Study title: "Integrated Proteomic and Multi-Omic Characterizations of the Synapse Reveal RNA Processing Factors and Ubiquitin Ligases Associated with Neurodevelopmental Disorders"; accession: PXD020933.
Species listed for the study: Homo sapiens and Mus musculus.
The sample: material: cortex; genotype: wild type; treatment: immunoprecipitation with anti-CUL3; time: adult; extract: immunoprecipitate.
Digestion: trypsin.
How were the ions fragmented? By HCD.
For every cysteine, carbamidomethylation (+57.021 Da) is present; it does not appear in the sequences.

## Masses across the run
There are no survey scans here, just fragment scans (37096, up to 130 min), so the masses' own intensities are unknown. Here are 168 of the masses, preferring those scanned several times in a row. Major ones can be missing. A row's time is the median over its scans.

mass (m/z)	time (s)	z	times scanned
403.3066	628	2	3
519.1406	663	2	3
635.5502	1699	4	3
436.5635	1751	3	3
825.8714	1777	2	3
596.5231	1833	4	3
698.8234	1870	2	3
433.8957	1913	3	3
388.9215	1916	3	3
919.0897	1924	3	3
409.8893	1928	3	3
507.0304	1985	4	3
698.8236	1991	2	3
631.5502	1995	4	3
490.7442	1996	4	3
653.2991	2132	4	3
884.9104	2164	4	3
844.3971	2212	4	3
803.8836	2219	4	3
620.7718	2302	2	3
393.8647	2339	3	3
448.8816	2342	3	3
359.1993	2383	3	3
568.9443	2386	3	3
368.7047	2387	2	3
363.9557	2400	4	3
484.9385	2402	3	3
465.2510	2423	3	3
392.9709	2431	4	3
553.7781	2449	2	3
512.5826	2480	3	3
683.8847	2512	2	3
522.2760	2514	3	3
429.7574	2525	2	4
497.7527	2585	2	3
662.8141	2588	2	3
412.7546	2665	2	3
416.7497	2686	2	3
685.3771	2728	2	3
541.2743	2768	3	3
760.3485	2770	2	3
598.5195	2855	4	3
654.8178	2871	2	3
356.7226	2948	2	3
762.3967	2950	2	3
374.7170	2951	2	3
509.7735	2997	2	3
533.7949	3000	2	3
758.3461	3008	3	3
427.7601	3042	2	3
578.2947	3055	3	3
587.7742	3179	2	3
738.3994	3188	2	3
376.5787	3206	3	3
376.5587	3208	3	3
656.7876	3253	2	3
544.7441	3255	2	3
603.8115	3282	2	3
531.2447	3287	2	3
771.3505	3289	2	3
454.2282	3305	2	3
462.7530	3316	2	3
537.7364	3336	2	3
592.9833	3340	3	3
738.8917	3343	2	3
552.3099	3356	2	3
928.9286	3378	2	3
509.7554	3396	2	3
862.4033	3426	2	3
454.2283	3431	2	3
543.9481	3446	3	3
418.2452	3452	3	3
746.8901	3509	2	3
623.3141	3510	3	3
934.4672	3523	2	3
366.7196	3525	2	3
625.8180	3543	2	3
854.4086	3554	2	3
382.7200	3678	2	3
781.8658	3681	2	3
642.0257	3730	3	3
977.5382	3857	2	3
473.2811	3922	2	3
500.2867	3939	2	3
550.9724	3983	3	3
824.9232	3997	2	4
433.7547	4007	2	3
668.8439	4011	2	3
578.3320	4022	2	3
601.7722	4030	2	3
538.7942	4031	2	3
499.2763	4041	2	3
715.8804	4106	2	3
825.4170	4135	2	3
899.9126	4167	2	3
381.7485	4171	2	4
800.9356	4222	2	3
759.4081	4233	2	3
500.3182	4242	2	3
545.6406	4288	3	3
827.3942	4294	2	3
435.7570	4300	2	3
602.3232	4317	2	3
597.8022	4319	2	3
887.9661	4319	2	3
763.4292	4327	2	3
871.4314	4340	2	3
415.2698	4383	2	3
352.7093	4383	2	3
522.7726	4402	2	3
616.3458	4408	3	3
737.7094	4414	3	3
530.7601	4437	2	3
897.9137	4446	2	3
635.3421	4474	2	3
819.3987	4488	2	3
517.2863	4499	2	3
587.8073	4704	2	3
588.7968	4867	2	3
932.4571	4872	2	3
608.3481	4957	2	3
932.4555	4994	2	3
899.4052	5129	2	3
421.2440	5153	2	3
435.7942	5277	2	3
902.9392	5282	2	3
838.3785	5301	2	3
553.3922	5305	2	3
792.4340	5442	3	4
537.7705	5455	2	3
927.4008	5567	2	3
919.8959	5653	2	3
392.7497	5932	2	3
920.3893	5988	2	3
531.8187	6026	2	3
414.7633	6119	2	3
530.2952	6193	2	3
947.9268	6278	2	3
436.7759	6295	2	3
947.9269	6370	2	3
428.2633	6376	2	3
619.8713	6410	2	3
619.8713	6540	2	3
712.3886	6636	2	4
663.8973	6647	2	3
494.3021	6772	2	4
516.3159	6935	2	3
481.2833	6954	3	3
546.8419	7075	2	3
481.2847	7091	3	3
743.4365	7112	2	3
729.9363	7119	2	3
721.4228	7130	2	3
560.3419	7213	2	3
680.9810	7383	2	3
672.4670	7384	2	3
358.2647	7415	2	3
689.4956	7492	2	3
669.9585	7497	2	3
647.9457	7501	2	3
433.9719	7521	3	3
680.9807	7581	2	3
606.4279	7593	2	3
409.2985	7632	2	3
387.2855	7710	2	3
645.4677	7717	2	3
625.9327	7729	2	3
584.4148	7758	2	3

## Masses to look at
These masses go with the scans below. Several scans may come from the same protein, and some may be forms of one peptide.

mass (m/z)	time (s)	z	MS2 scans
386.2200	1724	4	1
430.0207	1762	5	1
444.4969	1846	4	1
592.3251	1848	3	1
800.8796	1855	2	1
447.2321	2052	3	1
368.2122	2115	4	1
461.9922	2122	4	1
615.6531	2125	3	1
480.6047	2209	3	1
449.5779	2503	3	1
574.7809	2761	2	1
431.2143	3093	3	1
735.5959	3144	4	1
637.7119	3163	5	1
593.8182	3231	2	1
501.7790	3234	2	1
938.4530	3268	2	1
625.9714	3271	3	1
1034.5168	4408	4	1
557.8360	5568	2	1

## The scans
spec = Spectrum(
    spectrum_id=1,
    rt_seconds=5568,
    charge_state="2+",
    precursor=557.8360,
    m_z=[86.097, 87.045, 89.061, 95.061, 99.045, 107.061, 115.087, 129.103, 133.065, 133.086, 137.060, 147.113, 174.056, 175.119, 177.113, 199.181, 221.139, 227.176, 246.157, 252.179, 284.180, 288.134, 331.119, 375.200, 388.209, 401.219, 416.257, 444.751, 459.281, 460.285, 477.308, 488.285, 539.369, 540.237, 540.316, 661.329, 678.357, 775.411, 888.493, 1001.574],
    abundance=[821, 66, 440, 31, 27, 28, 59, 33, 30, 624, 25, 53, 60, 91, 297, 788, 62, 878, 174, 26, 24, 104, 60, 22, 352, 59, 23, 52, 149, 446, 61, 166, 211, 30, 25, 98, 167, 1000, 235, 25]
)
Plausible peptides:
1. LLLPW[Trp->Kynurenin]LEAR, probability 90%
Source protein: Clathrin heavy chain 1 (Cltc, Q68FD5)
Marked peaks: 86.10 [imm. L/I], 175.12 [y1], 199.18 [a2], 227.18 [b2], 246.16 [y2], 288.13 [internal PW[Trp->Kynurenin]], 375.20 [y3], 388.21 [y6 2+], 401.22 [internal LPW[Trp->Kynurenin]], 444.75 [y7 2+], 488.29 [y4], 661.33 [y5-NH3], 678.36 [y5], 775.41 [y6], 888.49 [y7], 1001.57 [y8]

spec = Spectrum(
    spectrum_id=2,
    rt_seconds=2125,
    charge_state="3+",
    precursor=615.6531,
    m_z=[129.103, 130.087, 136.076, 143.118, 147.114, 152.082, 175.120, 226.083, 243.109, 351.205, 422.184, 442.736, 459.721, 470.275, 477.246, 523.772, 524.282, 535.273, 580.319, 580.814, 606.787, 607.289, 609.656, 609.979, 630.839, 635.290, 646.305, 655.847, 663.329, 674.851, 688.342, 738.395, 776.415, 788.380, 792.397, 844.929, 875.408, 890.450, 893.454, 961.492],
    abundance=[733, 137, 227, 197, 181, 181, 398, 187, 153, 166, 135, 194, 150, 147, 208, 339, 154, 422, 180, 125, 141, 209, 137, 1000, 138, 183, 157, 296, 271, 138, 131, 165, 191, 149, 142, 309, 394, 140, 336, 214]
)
Plausible peptides:
1. RAIEREEGQLQLCSR, probability 99%
Source protein: Glutamate receptor ionotropic, NMDA 1 (Grin1, P35438)
Marked peaks: 175.12 [y1], 422.18 [y3], 442.74 [b7 2+], 470.28 [b4], 535.27 [y4], 609.66 [precursor-H2O 3+], 609.98 [precursor-NH3 3+], 646.31 [y5-NH3], 655.85 [b11 2+], 663.33 [y5], 688.34 [y11 2+], 738.40 [b6-NH3], 776.42 [y6], 792.40 [b13 2+], 844.93 [y14 2+], 961.49 [y8]

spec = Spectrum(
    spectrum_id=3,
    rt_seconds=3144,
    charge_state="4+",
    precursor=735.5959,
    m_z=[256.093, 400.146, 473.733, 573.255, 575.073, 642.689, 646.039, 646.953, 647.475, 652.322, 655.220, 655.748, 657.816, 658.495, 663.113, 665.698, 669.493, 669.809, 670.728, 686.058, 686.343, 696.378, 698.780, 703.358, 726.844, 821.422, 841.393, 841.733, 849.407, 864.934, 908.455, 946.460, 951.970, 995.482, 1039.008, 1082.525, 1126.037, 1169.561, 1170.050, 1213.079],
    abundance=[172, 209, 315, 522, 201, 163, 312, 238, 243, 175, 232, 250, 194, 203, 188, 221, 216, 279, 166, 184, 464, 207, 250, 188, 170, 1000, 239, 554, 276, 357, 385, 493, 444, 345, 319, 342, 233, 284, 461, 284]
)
Plausible peptides:
1. ASDSGPSSSSSSSSSPPRTPFPYITCHR, probability 90%
Source protein: Drebrin (Dbn1, Q9QXS6)
Marked peaks: 256.09 [b3-H2O], 400.15 [b5-H2O], 473.73 [y7 2+], 573.26 [y4], 686.34 [y5], 821.42 [y13 2+], 841.39 [y23 3+], 841.73 [y23 3+ M+1], 849.41 [y6], 864.93 [y14 2+], 908.46 [y15 2+], 946.46 [y7], 951.97 [y16 2+], 995.48 [y17 2+], 1039.01 [y18 2+], 1082.53 [y19 2+], 1126.04 [y20 2+], 1169.56 [y21 2+], 1213.08 [y22 2+]

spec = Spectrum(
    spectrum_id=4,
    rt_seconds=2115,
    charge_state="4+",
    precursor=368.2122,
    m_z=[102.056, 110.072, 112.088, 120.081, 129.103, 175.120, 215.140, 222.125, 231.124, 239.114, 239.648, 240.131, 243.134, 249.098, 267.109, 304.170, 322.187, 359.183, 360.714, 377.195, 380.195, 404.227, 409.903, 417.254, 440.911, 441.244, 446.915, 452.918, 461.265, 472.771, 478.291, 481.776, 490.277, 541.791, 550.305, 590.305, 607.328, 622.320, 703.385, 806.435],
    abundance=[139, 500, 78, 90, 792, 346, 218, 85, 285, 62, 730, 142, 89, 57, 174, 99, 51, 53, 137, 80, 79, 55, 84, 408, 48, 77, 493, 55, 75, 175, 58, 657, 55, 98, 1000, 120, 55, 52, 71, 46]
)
Plausible peptides:
1. LEKHELIEFRR, probability 99%
Source protein: Clathrin heavy chain 1 (Cltc, Q68FD5)
Marked peaks: 102.06 [imm. E], 110.07 [imm. H], 112.09 [imm. R-NH3], 120.08 [imm. F], 175.12 [y1], 215.14 [a2], 239.11 [internal HE-CO], 239.65 [y3 2+], 243.13 [b2], 249.10 [internal HE-H2O], 267.11 [internal HE], 304.17 [y4 2+], 360.71 [y5 2+], 380.20 [internal HEL], 409.90 [y9 3+], 417.25 [y6 2+], 452.92 [y10 3+], 461.27 [y3-NH3], 472.77 [y7-H2O 2+], 478.29 [y3], 481.78 [y7 2+], 490.28 [b4-H2O], 541.79 [y8-NH3 2+], 550.31 [y8 2+], 590.31 [y4-NH3], 607.33 [y4], 703.39 [y5-NH3]

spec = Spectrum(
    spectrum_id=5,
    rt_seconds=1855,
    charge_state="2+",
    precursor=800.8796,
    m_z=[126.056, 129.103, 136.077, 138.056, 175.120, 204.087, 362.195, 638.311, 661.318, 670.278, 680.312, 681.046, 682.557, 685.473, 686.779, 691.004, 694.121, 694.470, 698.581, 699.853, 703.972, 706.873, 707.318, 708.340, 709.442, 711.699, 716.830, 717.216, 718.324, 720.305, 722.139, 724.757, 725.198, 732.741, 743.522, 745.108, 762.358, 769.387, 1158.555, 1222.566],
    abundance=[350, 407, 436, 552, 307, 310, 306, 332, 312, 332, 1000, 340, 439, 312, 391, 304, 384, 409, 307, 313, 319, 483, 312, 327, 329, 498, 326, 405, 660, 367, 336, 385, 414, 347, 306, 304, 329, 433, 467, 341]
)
Plausible peptides: no confident match

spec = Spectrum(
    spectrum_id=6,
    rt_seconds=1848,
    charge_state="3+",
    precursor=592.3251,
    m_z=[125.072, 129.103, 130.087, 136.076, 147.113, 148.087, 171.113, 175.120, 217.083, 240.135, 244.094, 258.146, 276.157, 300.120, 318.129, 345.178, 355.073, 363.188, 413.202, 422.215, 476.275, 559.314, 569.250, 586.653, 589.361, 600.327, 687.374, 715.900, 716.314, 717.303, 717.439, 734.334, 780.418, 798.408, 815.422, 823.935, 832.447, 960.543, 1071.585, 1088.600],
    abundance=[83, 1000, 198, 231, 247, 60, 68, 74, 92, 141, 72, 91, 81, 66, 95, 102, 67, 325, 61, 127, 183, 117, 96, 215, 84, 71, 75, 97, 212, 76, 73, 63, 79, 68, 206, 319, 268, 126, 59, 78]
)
Plausible peptides:
1. KSETLQQKDQILSEK, probability 99%
Source protein: Microtubule-associated protein 1A (Map1a, Q9QYR6)
Marked peaks: 129.10 [y1-H2O], 130.09 [y1-NH3], 147.11 [y1], 217.08 [internal SE], 244.09 [internal DQ], 258.15 [y2-H2O], 276.16 [y2], 300.12 [internal SET-H2O], 318.13 [internal SET], 345.18 [b3], 363.19 [y3], 476.28 [y4], 559.31 [b5], 586.65 [precursor-NH3 3+], 589.36 [y5], 600.33 [y10-NH3 2+], 687.37 [b6], 715.90 [y12 2+], 780.42 [y13 2+], 798.41 [b7-NH3], 815.42 [b7], 823.94 [y14 2+], 832.45 [y7], 960.54 [y8], 1071.59 [y9-NH3], 1088.60 [y9]

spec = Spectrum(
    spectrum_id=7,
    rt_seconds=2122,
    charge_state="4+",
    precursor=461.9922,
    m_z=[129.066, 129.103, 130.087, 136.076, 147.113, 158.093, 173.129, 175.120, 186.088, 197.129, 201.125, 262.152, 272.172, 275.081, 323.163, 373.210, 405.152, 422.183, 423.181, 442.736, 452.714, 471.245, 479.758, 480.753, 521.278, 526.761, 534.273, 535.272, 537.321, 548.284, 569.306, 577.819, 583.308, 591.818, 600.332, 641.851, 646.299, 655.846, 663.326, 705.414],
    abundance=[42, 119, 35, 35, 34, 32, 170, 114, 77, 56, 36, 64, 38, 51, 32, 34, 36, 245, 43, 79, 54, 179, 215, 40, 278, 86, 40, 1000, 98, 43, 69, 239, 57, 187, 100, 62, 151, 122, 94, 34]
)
Same neutral mass as scan 2, in a different charge state and at about the same time. Recurring here: that scan's b7 2+, b11 2+, y1, y3, y4 and y5.
Plausible peptides:
1. RAIEREEGQLQLCSR, probability 99%
Source protein: Glutamate receptor ionotropic, NMDA 1 (Grin1, P35438)
Marked peaks: 158.09 [y1-NH3], 175.12 [y1], 186.09 [internal GQ], 262.15 [y2], 323.16 [y5-H2O 2+], 405.15 [y3-NH3], 422.18 [y3], 442.74 [b7 2+], 471.25 [b8 2+], 526.76 [b9-NH3 2+], 535.27 [y4], 583.31 [b10-NH3 2+], 591.82 [b10 2+], 646.30 [y5-NH3], 655.85 [b11 2+], 663.33 [y5]

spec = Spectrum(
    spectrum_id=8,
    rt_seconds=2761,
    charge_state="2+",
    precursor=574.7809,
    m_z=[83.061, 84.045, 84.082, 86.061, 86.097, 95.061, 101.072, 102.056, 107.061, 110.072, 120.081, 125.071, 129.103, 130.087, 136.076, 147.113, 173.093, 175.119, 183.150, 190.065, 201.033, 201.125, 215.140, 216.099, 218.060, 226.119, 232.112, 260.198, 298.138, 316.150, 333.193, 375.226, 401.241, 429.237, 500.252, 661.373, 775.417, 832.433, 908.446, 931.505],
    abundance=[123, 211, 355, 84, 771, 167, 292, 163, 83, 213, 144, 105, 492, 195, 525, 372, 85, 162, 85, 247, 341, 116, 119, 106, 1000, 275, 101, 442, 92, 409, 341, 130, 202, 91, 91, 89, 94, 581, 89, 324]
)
Plausible peptides:
1. GCVGNTNIWK, probability 99%
Source protein: Glutamate receptor ionotropic, NMDA 1 (Grin1, P35438)
Marked peaks: 84.08 [imm. K-NH3], 86.10 [imm. L/I], 129.10 [y1-H2O], 130.09 [y1-NH3], 147.11 [y1], 190.07 [a2], 216.10 [internal NT], 218.06 [b2], 333.19 [y2], 661.37 [y5], 775.42 [y6], 832.43 [y7], 931.51 [y8]

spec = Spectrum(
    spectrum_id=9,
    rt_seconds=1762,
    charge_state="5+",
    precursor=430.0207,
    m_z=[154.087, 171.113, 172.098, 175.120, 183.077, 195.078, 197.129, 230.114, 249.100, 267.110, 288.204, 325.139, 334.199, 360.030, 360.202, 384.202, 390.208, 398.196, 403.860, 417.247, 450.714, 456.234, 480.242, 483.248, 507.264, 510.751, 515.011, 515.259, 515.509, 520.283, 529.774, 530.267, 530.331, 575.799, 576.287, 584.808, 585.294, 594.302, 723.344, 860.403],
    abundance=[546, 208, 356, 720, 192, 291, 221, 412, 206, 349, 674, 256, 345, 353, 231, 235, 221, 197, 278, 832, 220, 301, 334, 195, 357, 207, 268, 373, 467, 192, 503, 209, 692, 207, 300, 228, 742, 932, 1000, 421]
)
Plausible peptides:
1. AQEHRDLEQKDEHLELR, probability 90%
Source protein: Microtubule-associated protein 1A (Map1a, Q9QYR6)
Marked peaks: 175.12 [y1], 183.08 [b2-NH3], 288.20 [y2], 334.20 [y5 2+], 390.21 [y6-NH3 2+], 417.25 [y3], 456.23 [y7 2+], 520.28 [y8 2+], 530.33 [y4], 575.80 [y9-NH3 2+]

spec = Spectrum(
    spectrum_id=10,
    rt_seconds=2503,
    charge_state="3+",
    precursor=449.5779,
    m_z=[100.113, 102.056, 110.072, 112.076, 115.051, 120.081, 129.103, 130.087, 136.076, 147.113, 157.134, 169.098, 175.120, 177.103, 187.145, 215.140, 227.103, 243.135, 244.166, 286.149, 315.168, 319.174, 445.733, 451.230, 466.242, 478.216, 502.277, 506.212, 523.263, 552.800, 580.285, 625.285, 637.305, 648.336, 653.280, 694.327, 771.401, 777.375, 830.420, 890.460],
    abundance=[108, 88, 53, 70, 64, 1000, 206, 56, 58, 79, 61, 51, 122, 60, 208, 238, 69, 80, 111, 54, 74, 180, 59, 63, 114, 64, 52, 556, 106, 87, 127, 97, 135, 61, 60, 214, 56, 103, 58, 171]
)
Plausible peptides:
1. LETLLEERESK, probability 99%
Source protein: Glutamate receptor ionotropic, NMDA 1 (Grin1, P35438)
Marked peaks: 102.06 [imm. E], 129.10 [y1-H2O], 130.09 [y1-NH3], 147.11 [y1], 215.14 [a2], 243.14 [b2], 445.73 [y7 2+], 502.28 [y8 2+], 552.80 [y9 2+], 648.34 [y5], 777.38 [y6], 890.46 [y7]

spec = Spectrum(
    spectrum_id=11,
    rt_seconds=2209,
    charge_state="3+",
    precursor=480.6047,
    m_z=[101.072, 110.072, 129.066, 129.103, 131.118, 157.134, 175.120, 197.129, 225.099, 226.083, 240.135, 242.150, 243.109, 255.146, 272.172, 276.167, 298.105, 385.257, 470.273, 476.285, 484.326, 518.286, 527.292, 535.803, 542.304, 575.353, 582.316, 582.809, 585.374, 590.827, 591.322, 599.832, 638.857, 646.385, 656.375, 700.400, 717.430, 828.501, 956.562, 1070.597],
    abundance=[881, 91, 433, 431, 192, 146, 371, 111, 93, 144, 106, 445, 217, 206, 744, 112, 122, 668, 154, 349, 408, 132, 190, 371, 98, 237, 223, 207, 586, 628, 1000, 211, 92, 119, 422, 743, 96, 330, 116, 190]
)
Plausible peptides:
1. GALQNQKDTVLPR, probability 99%
Source protein: Glutamate receptor ionotropic, NMDA 1 (Grin1, P35438)
Marked peaks: 101.07 [a2], 129.07 [b2], 175.12 [y1], 242.15 [b3], 243.11 [internal QN], 255.15 [y2-NH3], 272.17 [y2], 385.26 [y3], 484.33 [y4], 527.29 [y9-NH3 2+], 535.80 [y9 2+], 585.37 [y5], 590.83 [y10-H2O 2+], 591.32 [y10-NH3 2+], 599.83 [y10 2+], 656.38 [y11 2+], 700.40 [y6], 828.50 [y7], 956.56 [y8], 1070.60 [y9]

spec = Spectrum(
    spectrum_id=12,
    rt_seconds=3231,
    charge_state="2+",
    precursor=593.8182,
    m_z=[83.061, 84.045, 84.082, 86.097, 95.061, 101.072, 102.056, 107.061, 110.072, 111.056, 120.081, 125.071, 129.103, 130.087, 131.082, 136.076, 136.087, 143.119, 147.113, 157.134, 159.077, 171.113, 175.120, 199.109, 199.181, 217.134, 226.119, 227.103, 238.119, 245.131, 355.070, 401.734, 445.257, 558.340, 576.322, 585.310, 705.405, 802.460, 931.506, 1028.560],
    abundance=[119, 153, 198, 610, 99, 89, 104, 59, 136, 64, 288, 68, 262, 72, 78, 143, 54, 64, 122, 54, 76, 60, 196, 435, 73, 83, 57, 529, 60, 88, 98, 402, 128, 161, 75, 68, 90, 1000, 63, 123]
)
Plausible peptides:
1. GTPEPFLAQAR, probability 99%
Source protein: Rho GTPase-activating protein 39 (Arhgap39, P59281)
Marked peaks: 84.05 [imm. E-H2O], 86.10 [imm. L/I], 101.07 [imm. Q], 102.06 [imm. E], 120.08 [imm. F], 131.08 [a2], 159.08 [b2], 171.11 [internal TP-CO], 175.12 [y1], 199.11 [internal TP], 217.13 [internal PF-CO], 227.10 [internal PE], 238.12 [b3-H2O], 245.13 [internal PF], 401.73 [y7 2+], 445.26 [y4], 558.34 [y5], 585.31 [precursor-NH3 2+], 705.41 [y6], 802.46 [y7], 931.51 [y8], 1028.56 [y9]

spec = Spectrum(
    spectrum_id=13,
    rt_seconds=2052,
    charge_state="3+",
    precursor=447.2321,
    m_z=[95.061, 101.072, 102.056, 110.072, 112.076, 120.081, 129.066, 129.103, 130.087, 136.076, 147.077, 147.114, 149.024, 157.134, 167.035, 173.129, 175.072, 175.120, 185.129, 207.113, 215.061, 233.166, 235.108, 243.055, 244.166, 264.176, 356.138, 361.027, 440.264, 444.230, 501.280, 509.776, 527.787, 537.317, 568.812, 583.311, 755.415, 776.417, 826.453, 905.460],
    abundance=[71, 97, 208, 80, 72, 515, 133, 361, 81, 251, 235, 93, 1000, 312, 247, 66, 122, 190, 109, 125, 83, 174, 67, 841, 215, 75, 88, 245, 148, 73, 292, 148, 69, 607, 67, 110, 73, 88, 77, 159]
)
Plausible peptides:
1. SSFLEDKSTTPK, probability 99%
Source protein: Microtubule-associated protein 1A (Map1a, Q9QYR6)
Marked peaks: 102.06 [imm. E], 120.08 [imm. F], 129.10 [y1-H2O], 130.09 [y1-NH3], 147.08 [a2], 147.11 [y1], 175.07 [b2], 244.17 [y2], 444.23 [y8-H2O 2+], 509.78 [y9 2+], 583.31 [y10 2+], 776.42 [y7], 905.46 [y8]

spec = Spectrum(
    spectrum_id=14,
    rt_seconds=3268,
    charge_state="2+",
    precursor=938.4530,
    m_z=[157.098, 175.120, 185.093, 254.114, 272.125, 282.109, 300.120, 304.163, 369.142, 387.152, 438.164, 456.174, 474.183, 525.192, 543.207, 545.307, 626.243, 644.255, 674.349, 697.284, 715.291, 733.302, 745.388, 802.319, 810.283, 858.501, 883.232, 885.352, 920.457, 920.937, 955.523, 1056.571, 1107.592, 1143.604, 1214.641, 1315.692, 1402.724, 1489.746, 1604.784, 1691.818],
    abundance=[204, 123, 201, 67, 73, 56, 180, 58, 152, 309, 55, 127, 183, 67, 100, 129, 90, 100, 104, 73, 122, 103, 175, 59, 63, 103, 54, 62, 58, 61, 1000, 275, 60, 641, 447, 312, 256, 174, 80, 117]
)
Plausible peptides:
1. SPSDSSTASTPIAEQIER, probability 99%
Source protein: Drebrin (Dbn1, Q9QXS6)
Marked peaks: 157.10 [a2], 175.12 [y1], 185.09 [b2], 254.11 [b3-H2O], 272.13 [b3], 282.11 [internal PSD-H2O], 300.12 [internal PSD], 304.16 [y2], 369.14 [b4-H2O], 387.15 [b4], 456.17 [b5-H2O], 474.18 [b5], 543.21 [b6-H2O], 545.31 [y4], 644.26 [b7-H2O], 674.35 [y5], 715.29 [b8-H2O], 733.30 [b8], 745.39 [y6], 802.32 [b9-H2O], 955.52 [y8], 1056.57 [y9], 1143.60 [y10], 1214.64 [y11], 1315.69 [y12], 1402.72 [y13], 1489.75 [y14], 1604.78 [y15], 1691.82 [y16]

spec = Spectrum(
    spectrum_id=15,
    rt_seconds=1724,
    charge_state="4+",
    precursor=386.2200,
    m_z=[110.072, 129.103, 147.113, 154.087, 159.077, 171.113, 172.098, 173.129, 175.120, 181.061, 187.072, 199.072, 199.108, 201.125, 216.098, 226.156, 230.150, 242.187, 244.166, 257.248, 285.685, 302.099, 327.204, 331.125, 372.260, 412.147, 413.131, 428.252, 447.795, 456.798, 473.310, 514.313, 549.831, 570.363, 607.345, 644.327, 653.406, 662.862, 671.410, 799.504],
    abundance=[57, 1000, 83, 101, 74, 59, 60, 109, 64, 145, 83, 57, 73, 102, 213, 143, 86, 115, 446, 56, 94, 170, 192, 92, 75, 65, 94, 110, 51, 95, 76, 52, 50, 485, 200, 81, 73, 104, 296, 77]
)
Plausible peptides:
1. ISQDADLKTPTKPK, probability 99%
Source protein: Ankycorbin (Rai14, Q9EP71)
Marked peaks: 129.10 [y1-H2O], 147.11 [y1], 159.08 [internal DA-CO], 171.11 [internal TP-CO], 173.13 [a2], 187.07 [internal DA], 199.11 [internal TP], 201.13 [b2], 216.10 [internal SQ], 226.16 [y2-H2O], 230.15 [internal KT], 242.19 [internal LK], 244.17 [y2], 285.69 [y5 2+], 302.10 [internal DAD], 327.20 [y6-H2O 2+], 331.13 [internal SQD], 372.26 [y3], 428.25 [internal ADLK], 447.80 [y8-H2O 2+], 456.80 [y8 2+], 473.31 [y4], 514.31 [y9 2+], 549.83 [y10 2+], 570.36 [y5], 607.35 [y11 2+], 653.41 [y6-H2O], 662.86 [y12-NH3 2+], 671.41 [y6], 799.50 [y7]

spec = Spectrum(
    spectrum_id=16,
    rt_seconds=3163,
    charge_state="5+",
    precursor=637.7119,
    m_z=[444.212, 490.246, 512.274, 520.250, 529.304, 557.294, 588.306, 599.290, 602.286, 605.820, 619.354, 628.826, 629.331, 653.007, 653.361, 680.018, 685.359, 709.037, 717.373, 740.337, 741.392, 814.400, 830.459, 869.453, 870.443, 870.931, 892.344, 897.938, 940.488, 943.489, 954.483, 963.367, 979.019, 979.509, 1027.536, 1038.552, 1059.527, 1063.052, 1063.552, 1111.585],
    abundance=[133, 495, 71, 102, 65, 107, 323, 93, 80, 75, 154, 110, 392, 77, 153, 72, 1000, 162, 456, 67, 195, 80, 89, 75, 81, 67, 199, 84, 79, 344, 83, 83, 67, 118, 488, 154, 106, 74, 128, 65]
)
Plausible peptides:
1. VASASGGSCDAPAPAPFNHRPGRPYCPFIK, probability 60%
Source protein: Drebrin (Dbn1, Q9QXS6), if the peptide is right
Marked peaks: 599.29 [b8-H2O], 629.33 [y15 3+], 653.01 [y16 3+], 685.36 [y17 3+], 709.04 [y18 3+], 741.39 [y19 3+], 892.34 [b10], 943.49 [y15 2+], 979.02 [y16 2+], 1027.54 [y17 2+], 1063.05 [y18 2+], 1063.55 [y8-NH3], 1111.59 [y19 2+]

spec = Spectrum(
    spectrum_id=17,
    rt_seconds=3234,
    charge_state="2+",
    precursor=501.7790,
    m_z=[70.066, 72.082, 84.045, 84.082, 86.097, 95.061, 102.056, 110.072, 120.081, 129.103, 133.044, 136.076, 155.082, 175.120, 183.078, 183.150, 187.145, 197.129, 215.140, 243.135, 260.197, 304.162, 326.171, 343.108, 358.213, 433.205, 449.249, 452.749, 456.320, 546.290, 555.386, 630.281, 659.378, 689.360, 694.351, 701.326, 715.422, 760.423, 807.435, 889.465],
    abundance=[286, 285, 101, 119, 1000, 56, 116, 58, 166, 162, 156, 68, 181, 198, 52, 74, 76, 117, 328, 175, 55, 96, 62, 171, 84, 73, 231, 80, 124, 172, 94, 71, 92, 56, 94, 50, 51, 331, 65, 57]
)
Against scan 10, this peptide measures about 344.17 Da lighter. The peaks in common include scan 10's b2. Shifted by that mass: scan 10's y5 to 304.16 (y2 here), y6 to 433.21 (y3 here), y7 to 546.29 (y4 here).
Plausible peptides:
1. LETLLEER, probability 99%
Source protein: Glutamate receptor ionotropic, NMDA 1 (Grin1, P35438) (or a close relative)
Marked peaks: 84.05 [imm. E-H2O], 86.10 [imm. L/I], 102.06 [imm. E], 175.12 [y1], 215.14 [a2], 243.14 [b2], 304.16 [y2], 326.17 [b3-H2O], 433.21 [y3], 546.29 [y4], 659.38 [y5], 760.42 [y6], 889.47 [y7]

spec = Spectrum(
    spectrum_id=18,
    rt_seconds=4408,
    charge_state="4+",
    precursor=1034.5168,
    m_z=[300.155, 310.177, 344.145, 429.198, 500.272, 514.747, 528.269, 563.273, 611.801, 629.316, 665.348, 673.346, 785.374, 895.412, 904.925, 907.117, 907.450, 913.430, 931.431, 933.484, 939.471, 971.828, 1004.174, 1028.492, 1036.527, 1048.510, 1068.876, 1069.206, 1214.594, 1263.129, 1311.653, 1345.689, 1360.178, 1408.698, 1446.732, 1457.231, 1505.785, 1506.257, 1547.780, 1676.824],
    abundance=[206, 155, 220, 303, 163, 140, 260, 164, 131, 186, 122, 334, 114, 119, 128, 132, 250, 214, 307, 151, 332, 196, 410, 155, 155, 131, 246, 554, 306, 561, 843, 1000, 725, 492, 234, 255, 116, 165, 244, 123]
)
Plausible peptides:
1. ALDEVTSSQPPPPPPPPPPTQEAQETTPSLDEELSKEAK, probability 99%
Source protein: Drebrin (Dbn1, Q9QXS6)
Marked peaks: 300.16 [b3], 344.15 [internal DEV], 429.20 [b4], 500.27 [a5], 528.27 [b5], 629.32 [b6], 673.35 [y12 2+], 785.37 [b8-H2O], 907.12 [y25 3+], 907.45 [y25 3+ M+1], 913.43 [b9-H2O], 931.43 [b9], 933.48 [y8], 939.47 [y26 3+], 971.83 [y27 3+], 1004.17 [y28 3+], 1028.49 [b10], 1036.53 [y29 3+], 1048.51 [y9], 1068.88 [y30 3+], 1069.21 [y30 3+ M+1], 1214.59 [y22 2+], 1263.13 [y23 2+], 1311.65 [y24 2+], 1345.69 [y12], 1360.18 [y25 2+], 1408.70 [y26 2+], 1446.73 [y13], 1457.23 [y27 2+], 1547.78 [y14], 1676.82 [y15]

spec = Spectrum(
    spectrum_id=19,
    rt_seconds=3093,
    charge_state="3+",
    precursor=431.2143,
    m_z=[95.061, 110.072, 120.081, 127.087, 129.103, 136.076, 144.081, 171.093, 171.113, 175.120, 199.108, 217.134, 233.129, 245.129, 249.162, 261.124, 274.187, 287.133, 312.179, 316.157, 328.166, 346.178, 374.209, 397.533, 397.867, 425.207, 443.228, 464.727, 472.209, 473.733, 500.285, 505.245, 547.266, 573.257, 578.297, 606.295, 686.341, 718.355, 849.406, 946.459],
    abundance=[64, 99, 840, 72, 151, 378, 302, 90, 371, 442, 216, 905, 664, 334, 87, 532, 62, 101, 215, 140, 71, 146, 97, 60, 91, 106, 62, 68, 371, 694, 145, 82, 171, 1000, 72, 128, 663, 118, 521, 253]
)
Relative to scan 3, the neutral mass is about 1647.73 Da lighter. Recurring here: that scan's y4, y5, y6, y7 and y7 2+.
Plausible peptides:
1. TPFPYITCHR, probability 99%
Source protein: Drebrin (Dbn1, Q9QXS6)
Marked peaks: 110.07 [imm. H], 120.08 [imm. F], 136.08 [imm. Y], 171.11 [a2], 175.12 [y1], 199.11 [b2], 217.13 [internal PF-CO], 233.13 [internal PY-CO], 245.13 [internal PF], 261.12 [internal PY], 287.13 [y4 2+], 312.18 [y2], 316.16 [y7 3+], 328.17 [b3-H2O], 346.18 [b3], 374.21 [internal PYI], 397.53 [y9 3+], 425.21 [y6 2+], 443.23 [b4], 464.73 [y7-H2O 2+], 472.21 [y3], 473.73 [y7 2+], 505.25 [internal PFPY], 547.27 [y8 2+], 573.26 [y4], 578.30 [a5], 606.30 [b5], 686.34 [y5], 849.41 [y6], 946.46 [y7]

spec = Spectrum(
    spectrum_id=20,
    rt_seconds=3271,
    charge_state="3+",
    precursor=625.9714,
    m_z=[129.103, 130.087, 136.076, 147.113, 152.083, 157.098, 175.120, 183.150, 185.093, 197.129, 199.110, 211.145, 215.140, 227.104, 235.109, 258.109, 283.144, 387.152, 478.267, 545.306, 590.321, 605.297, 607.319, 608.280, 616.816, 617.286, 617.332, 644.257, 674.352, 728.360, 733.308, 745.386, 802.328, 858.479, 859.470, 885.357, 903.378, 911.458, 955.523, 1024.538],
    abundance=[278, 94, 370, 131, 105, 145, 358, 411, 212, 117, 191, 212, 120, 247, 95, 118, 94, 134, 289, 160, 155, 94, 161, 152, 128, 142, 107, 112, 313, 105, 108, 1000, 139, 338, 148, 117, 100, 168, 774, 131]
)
Same neutral mass as scan 14, in a different charge state and at about the same time. Recurring here: that scan's b2, b4, b8, y1, y4, y5, y6 and y8.
Plausible peptides:
1. SPSDSSTASTPIAEQIER, probability 99%
Source protein: Drebrin (Dbn1, Q9QXS6)
Marked peaks: 157.10 [a2], 175.12 [y1], 183.15 [internal PI-CO], 185.09 [b2], 199.11 [internal TP], 211.15 [internal PI], 258.11 [internal EQ], 387.15 [b4], 478.27 [y8 2+], 545.31 [y4], 644.26 [b7-H2O], 674.35 [y5], 728.36 [y6-NH3], 733.31 [b8], 745.39 [y6], 802.33 [b9-H2O], 858.48 [y7], 903.38 [b10-H2O], 955.52 [y8]

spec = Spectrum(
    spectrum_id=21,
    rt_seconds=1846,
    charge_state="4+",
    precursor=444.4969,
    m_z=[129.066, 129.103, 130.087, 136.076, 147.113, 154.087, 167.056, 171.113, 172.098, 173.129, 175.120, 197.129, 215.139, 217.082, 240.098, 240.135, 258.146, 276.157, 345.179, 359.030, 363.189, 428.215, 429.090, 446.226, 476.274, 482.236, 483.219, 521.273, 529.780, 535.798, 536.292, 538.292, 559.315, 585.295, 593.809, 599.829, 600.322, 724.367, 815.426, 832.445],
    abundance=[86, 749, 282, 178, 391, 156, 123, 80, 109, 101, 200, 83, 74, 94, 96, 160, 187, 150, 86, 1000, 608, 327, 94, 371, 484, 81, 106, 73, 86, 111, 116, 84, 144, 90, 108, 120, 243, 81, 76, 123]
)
The same neutral mass as scan 6, in a different charge state and at about the same time. Recurring here: that scan's b3, b5, b7, y1, y2, y3, y4 and y7.
Plausible peptides:
1. KSETLQQKDQILSEK, probability 99%
Source protein: Microtubule-associated protein 1A (Map1a, Q9QYR6)
Marked peaks: 129.10 [y1-H2O], 130.09 [y1-NH3], 147.11 [y1], 197.13 [internal TL-H2O], 215.14 [internal TL], 217.08 [internal SE], 258.15 [y2-H2O], 276.16 [y2], 345.18 [b3], 363.19 [y3], 428.22 [b4-H2O], 446.23 [b4], 476.27 [y4], 529.78 [b9 2+], 535.80 [y9-H2O 2+], 536.29 [y9-NH3 2+], 559.32 [b5], 585.30 [b10-NH3 2+], 593.81 [b10 2+], 599.83 [y10-H2O 2+], 600.32 [y10-NH3 2+], 815.43 [b7], 832.45 [y7]

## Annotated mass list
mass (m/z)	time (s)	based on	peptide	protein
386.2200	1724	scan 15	ISQDADLKTPTKPK	Rai14
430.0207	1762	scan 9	AQEHRDLEQKDEHLELR	Map1a
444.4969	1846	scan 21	KSETLQQKDQILSEK	Map1a
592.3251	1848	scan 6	KSETLQQKDQILSEK	Map1a
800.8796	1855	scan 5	not assigned	-
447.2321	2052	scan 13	SSFLEDKSTTPK	Map1a
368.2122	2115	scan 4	LEKHELIEFRR	Cltc
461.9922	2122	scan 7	RAIEREEGQLQLCSR	Grin1
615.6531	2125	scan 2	RAIEREEGQLQLCSR	Grin1
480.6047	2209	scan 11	GALQNQKDTVLPR	Grin1
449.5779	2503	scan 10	LETLLEERESK	Grin1
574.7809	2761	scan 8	GCVGNTNIWK	Grin1
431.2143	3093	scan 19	TPFPYITCHR	Dbn1
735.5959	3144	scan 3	ASDSGPSSSSSSSSSPPRTPFPYITCHR	Dbn1
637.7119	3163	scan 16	VASASGGSCDAPAPAPFNHRPGRPYCPFIK (uncertain)	Dbn1, if the peptide is right
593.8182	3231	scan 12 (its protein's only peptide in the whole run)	GTPEPFLAQAR	Arhgap39 (rests on one peptide)
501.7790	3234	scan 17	LETLLEER	Grin1 (or a close relative)
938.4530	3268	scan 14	SPSDSSTASTPIAEQIER	Dbn1
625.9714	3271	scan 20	SPSDSSTASTPIAEQIER	Dbn1
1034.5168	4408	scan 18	ALDEVTSSQPPPPPPPPPPTQEAQETTPSLDEELSKEAK	Dbn1
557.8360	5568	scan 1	LLLPW[Trp->Kynurenin]LEAR	Cltc

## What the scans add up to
- Scans 1 and 4: 2 peptides of Clathrin heavy chain 1 (Cltc, Q68FD5). These scans cover residues 857-865 and 1499-1509 of its 1675 residues.
- Scans 2, 7, 8, 10, 11 and 17: 5 peptides of Glutamate receptor ionotropic, NMDA 1 (Grin1, P35438). These scans cover residues 180-190, 307-316 and 907-934 of its 938 residues. 1 of the peptides could also come from a close relative.
- Scans 3, 14, 18, 19 and 20: 4 peptides of Drebrin (Dbn1, Q9QXS6). These scans cover residues 330-357 and 385-441 of its 706 residues. Scan 16 may belong here too.
- Scans 6, 9, 13 and 21: 3 peptides of Microtubule-associated protein 1A (Map1a, Q9QYR6). These scans cover residues 1348-1362, 1453-1469 and 1561-1572 of its 2776 residues.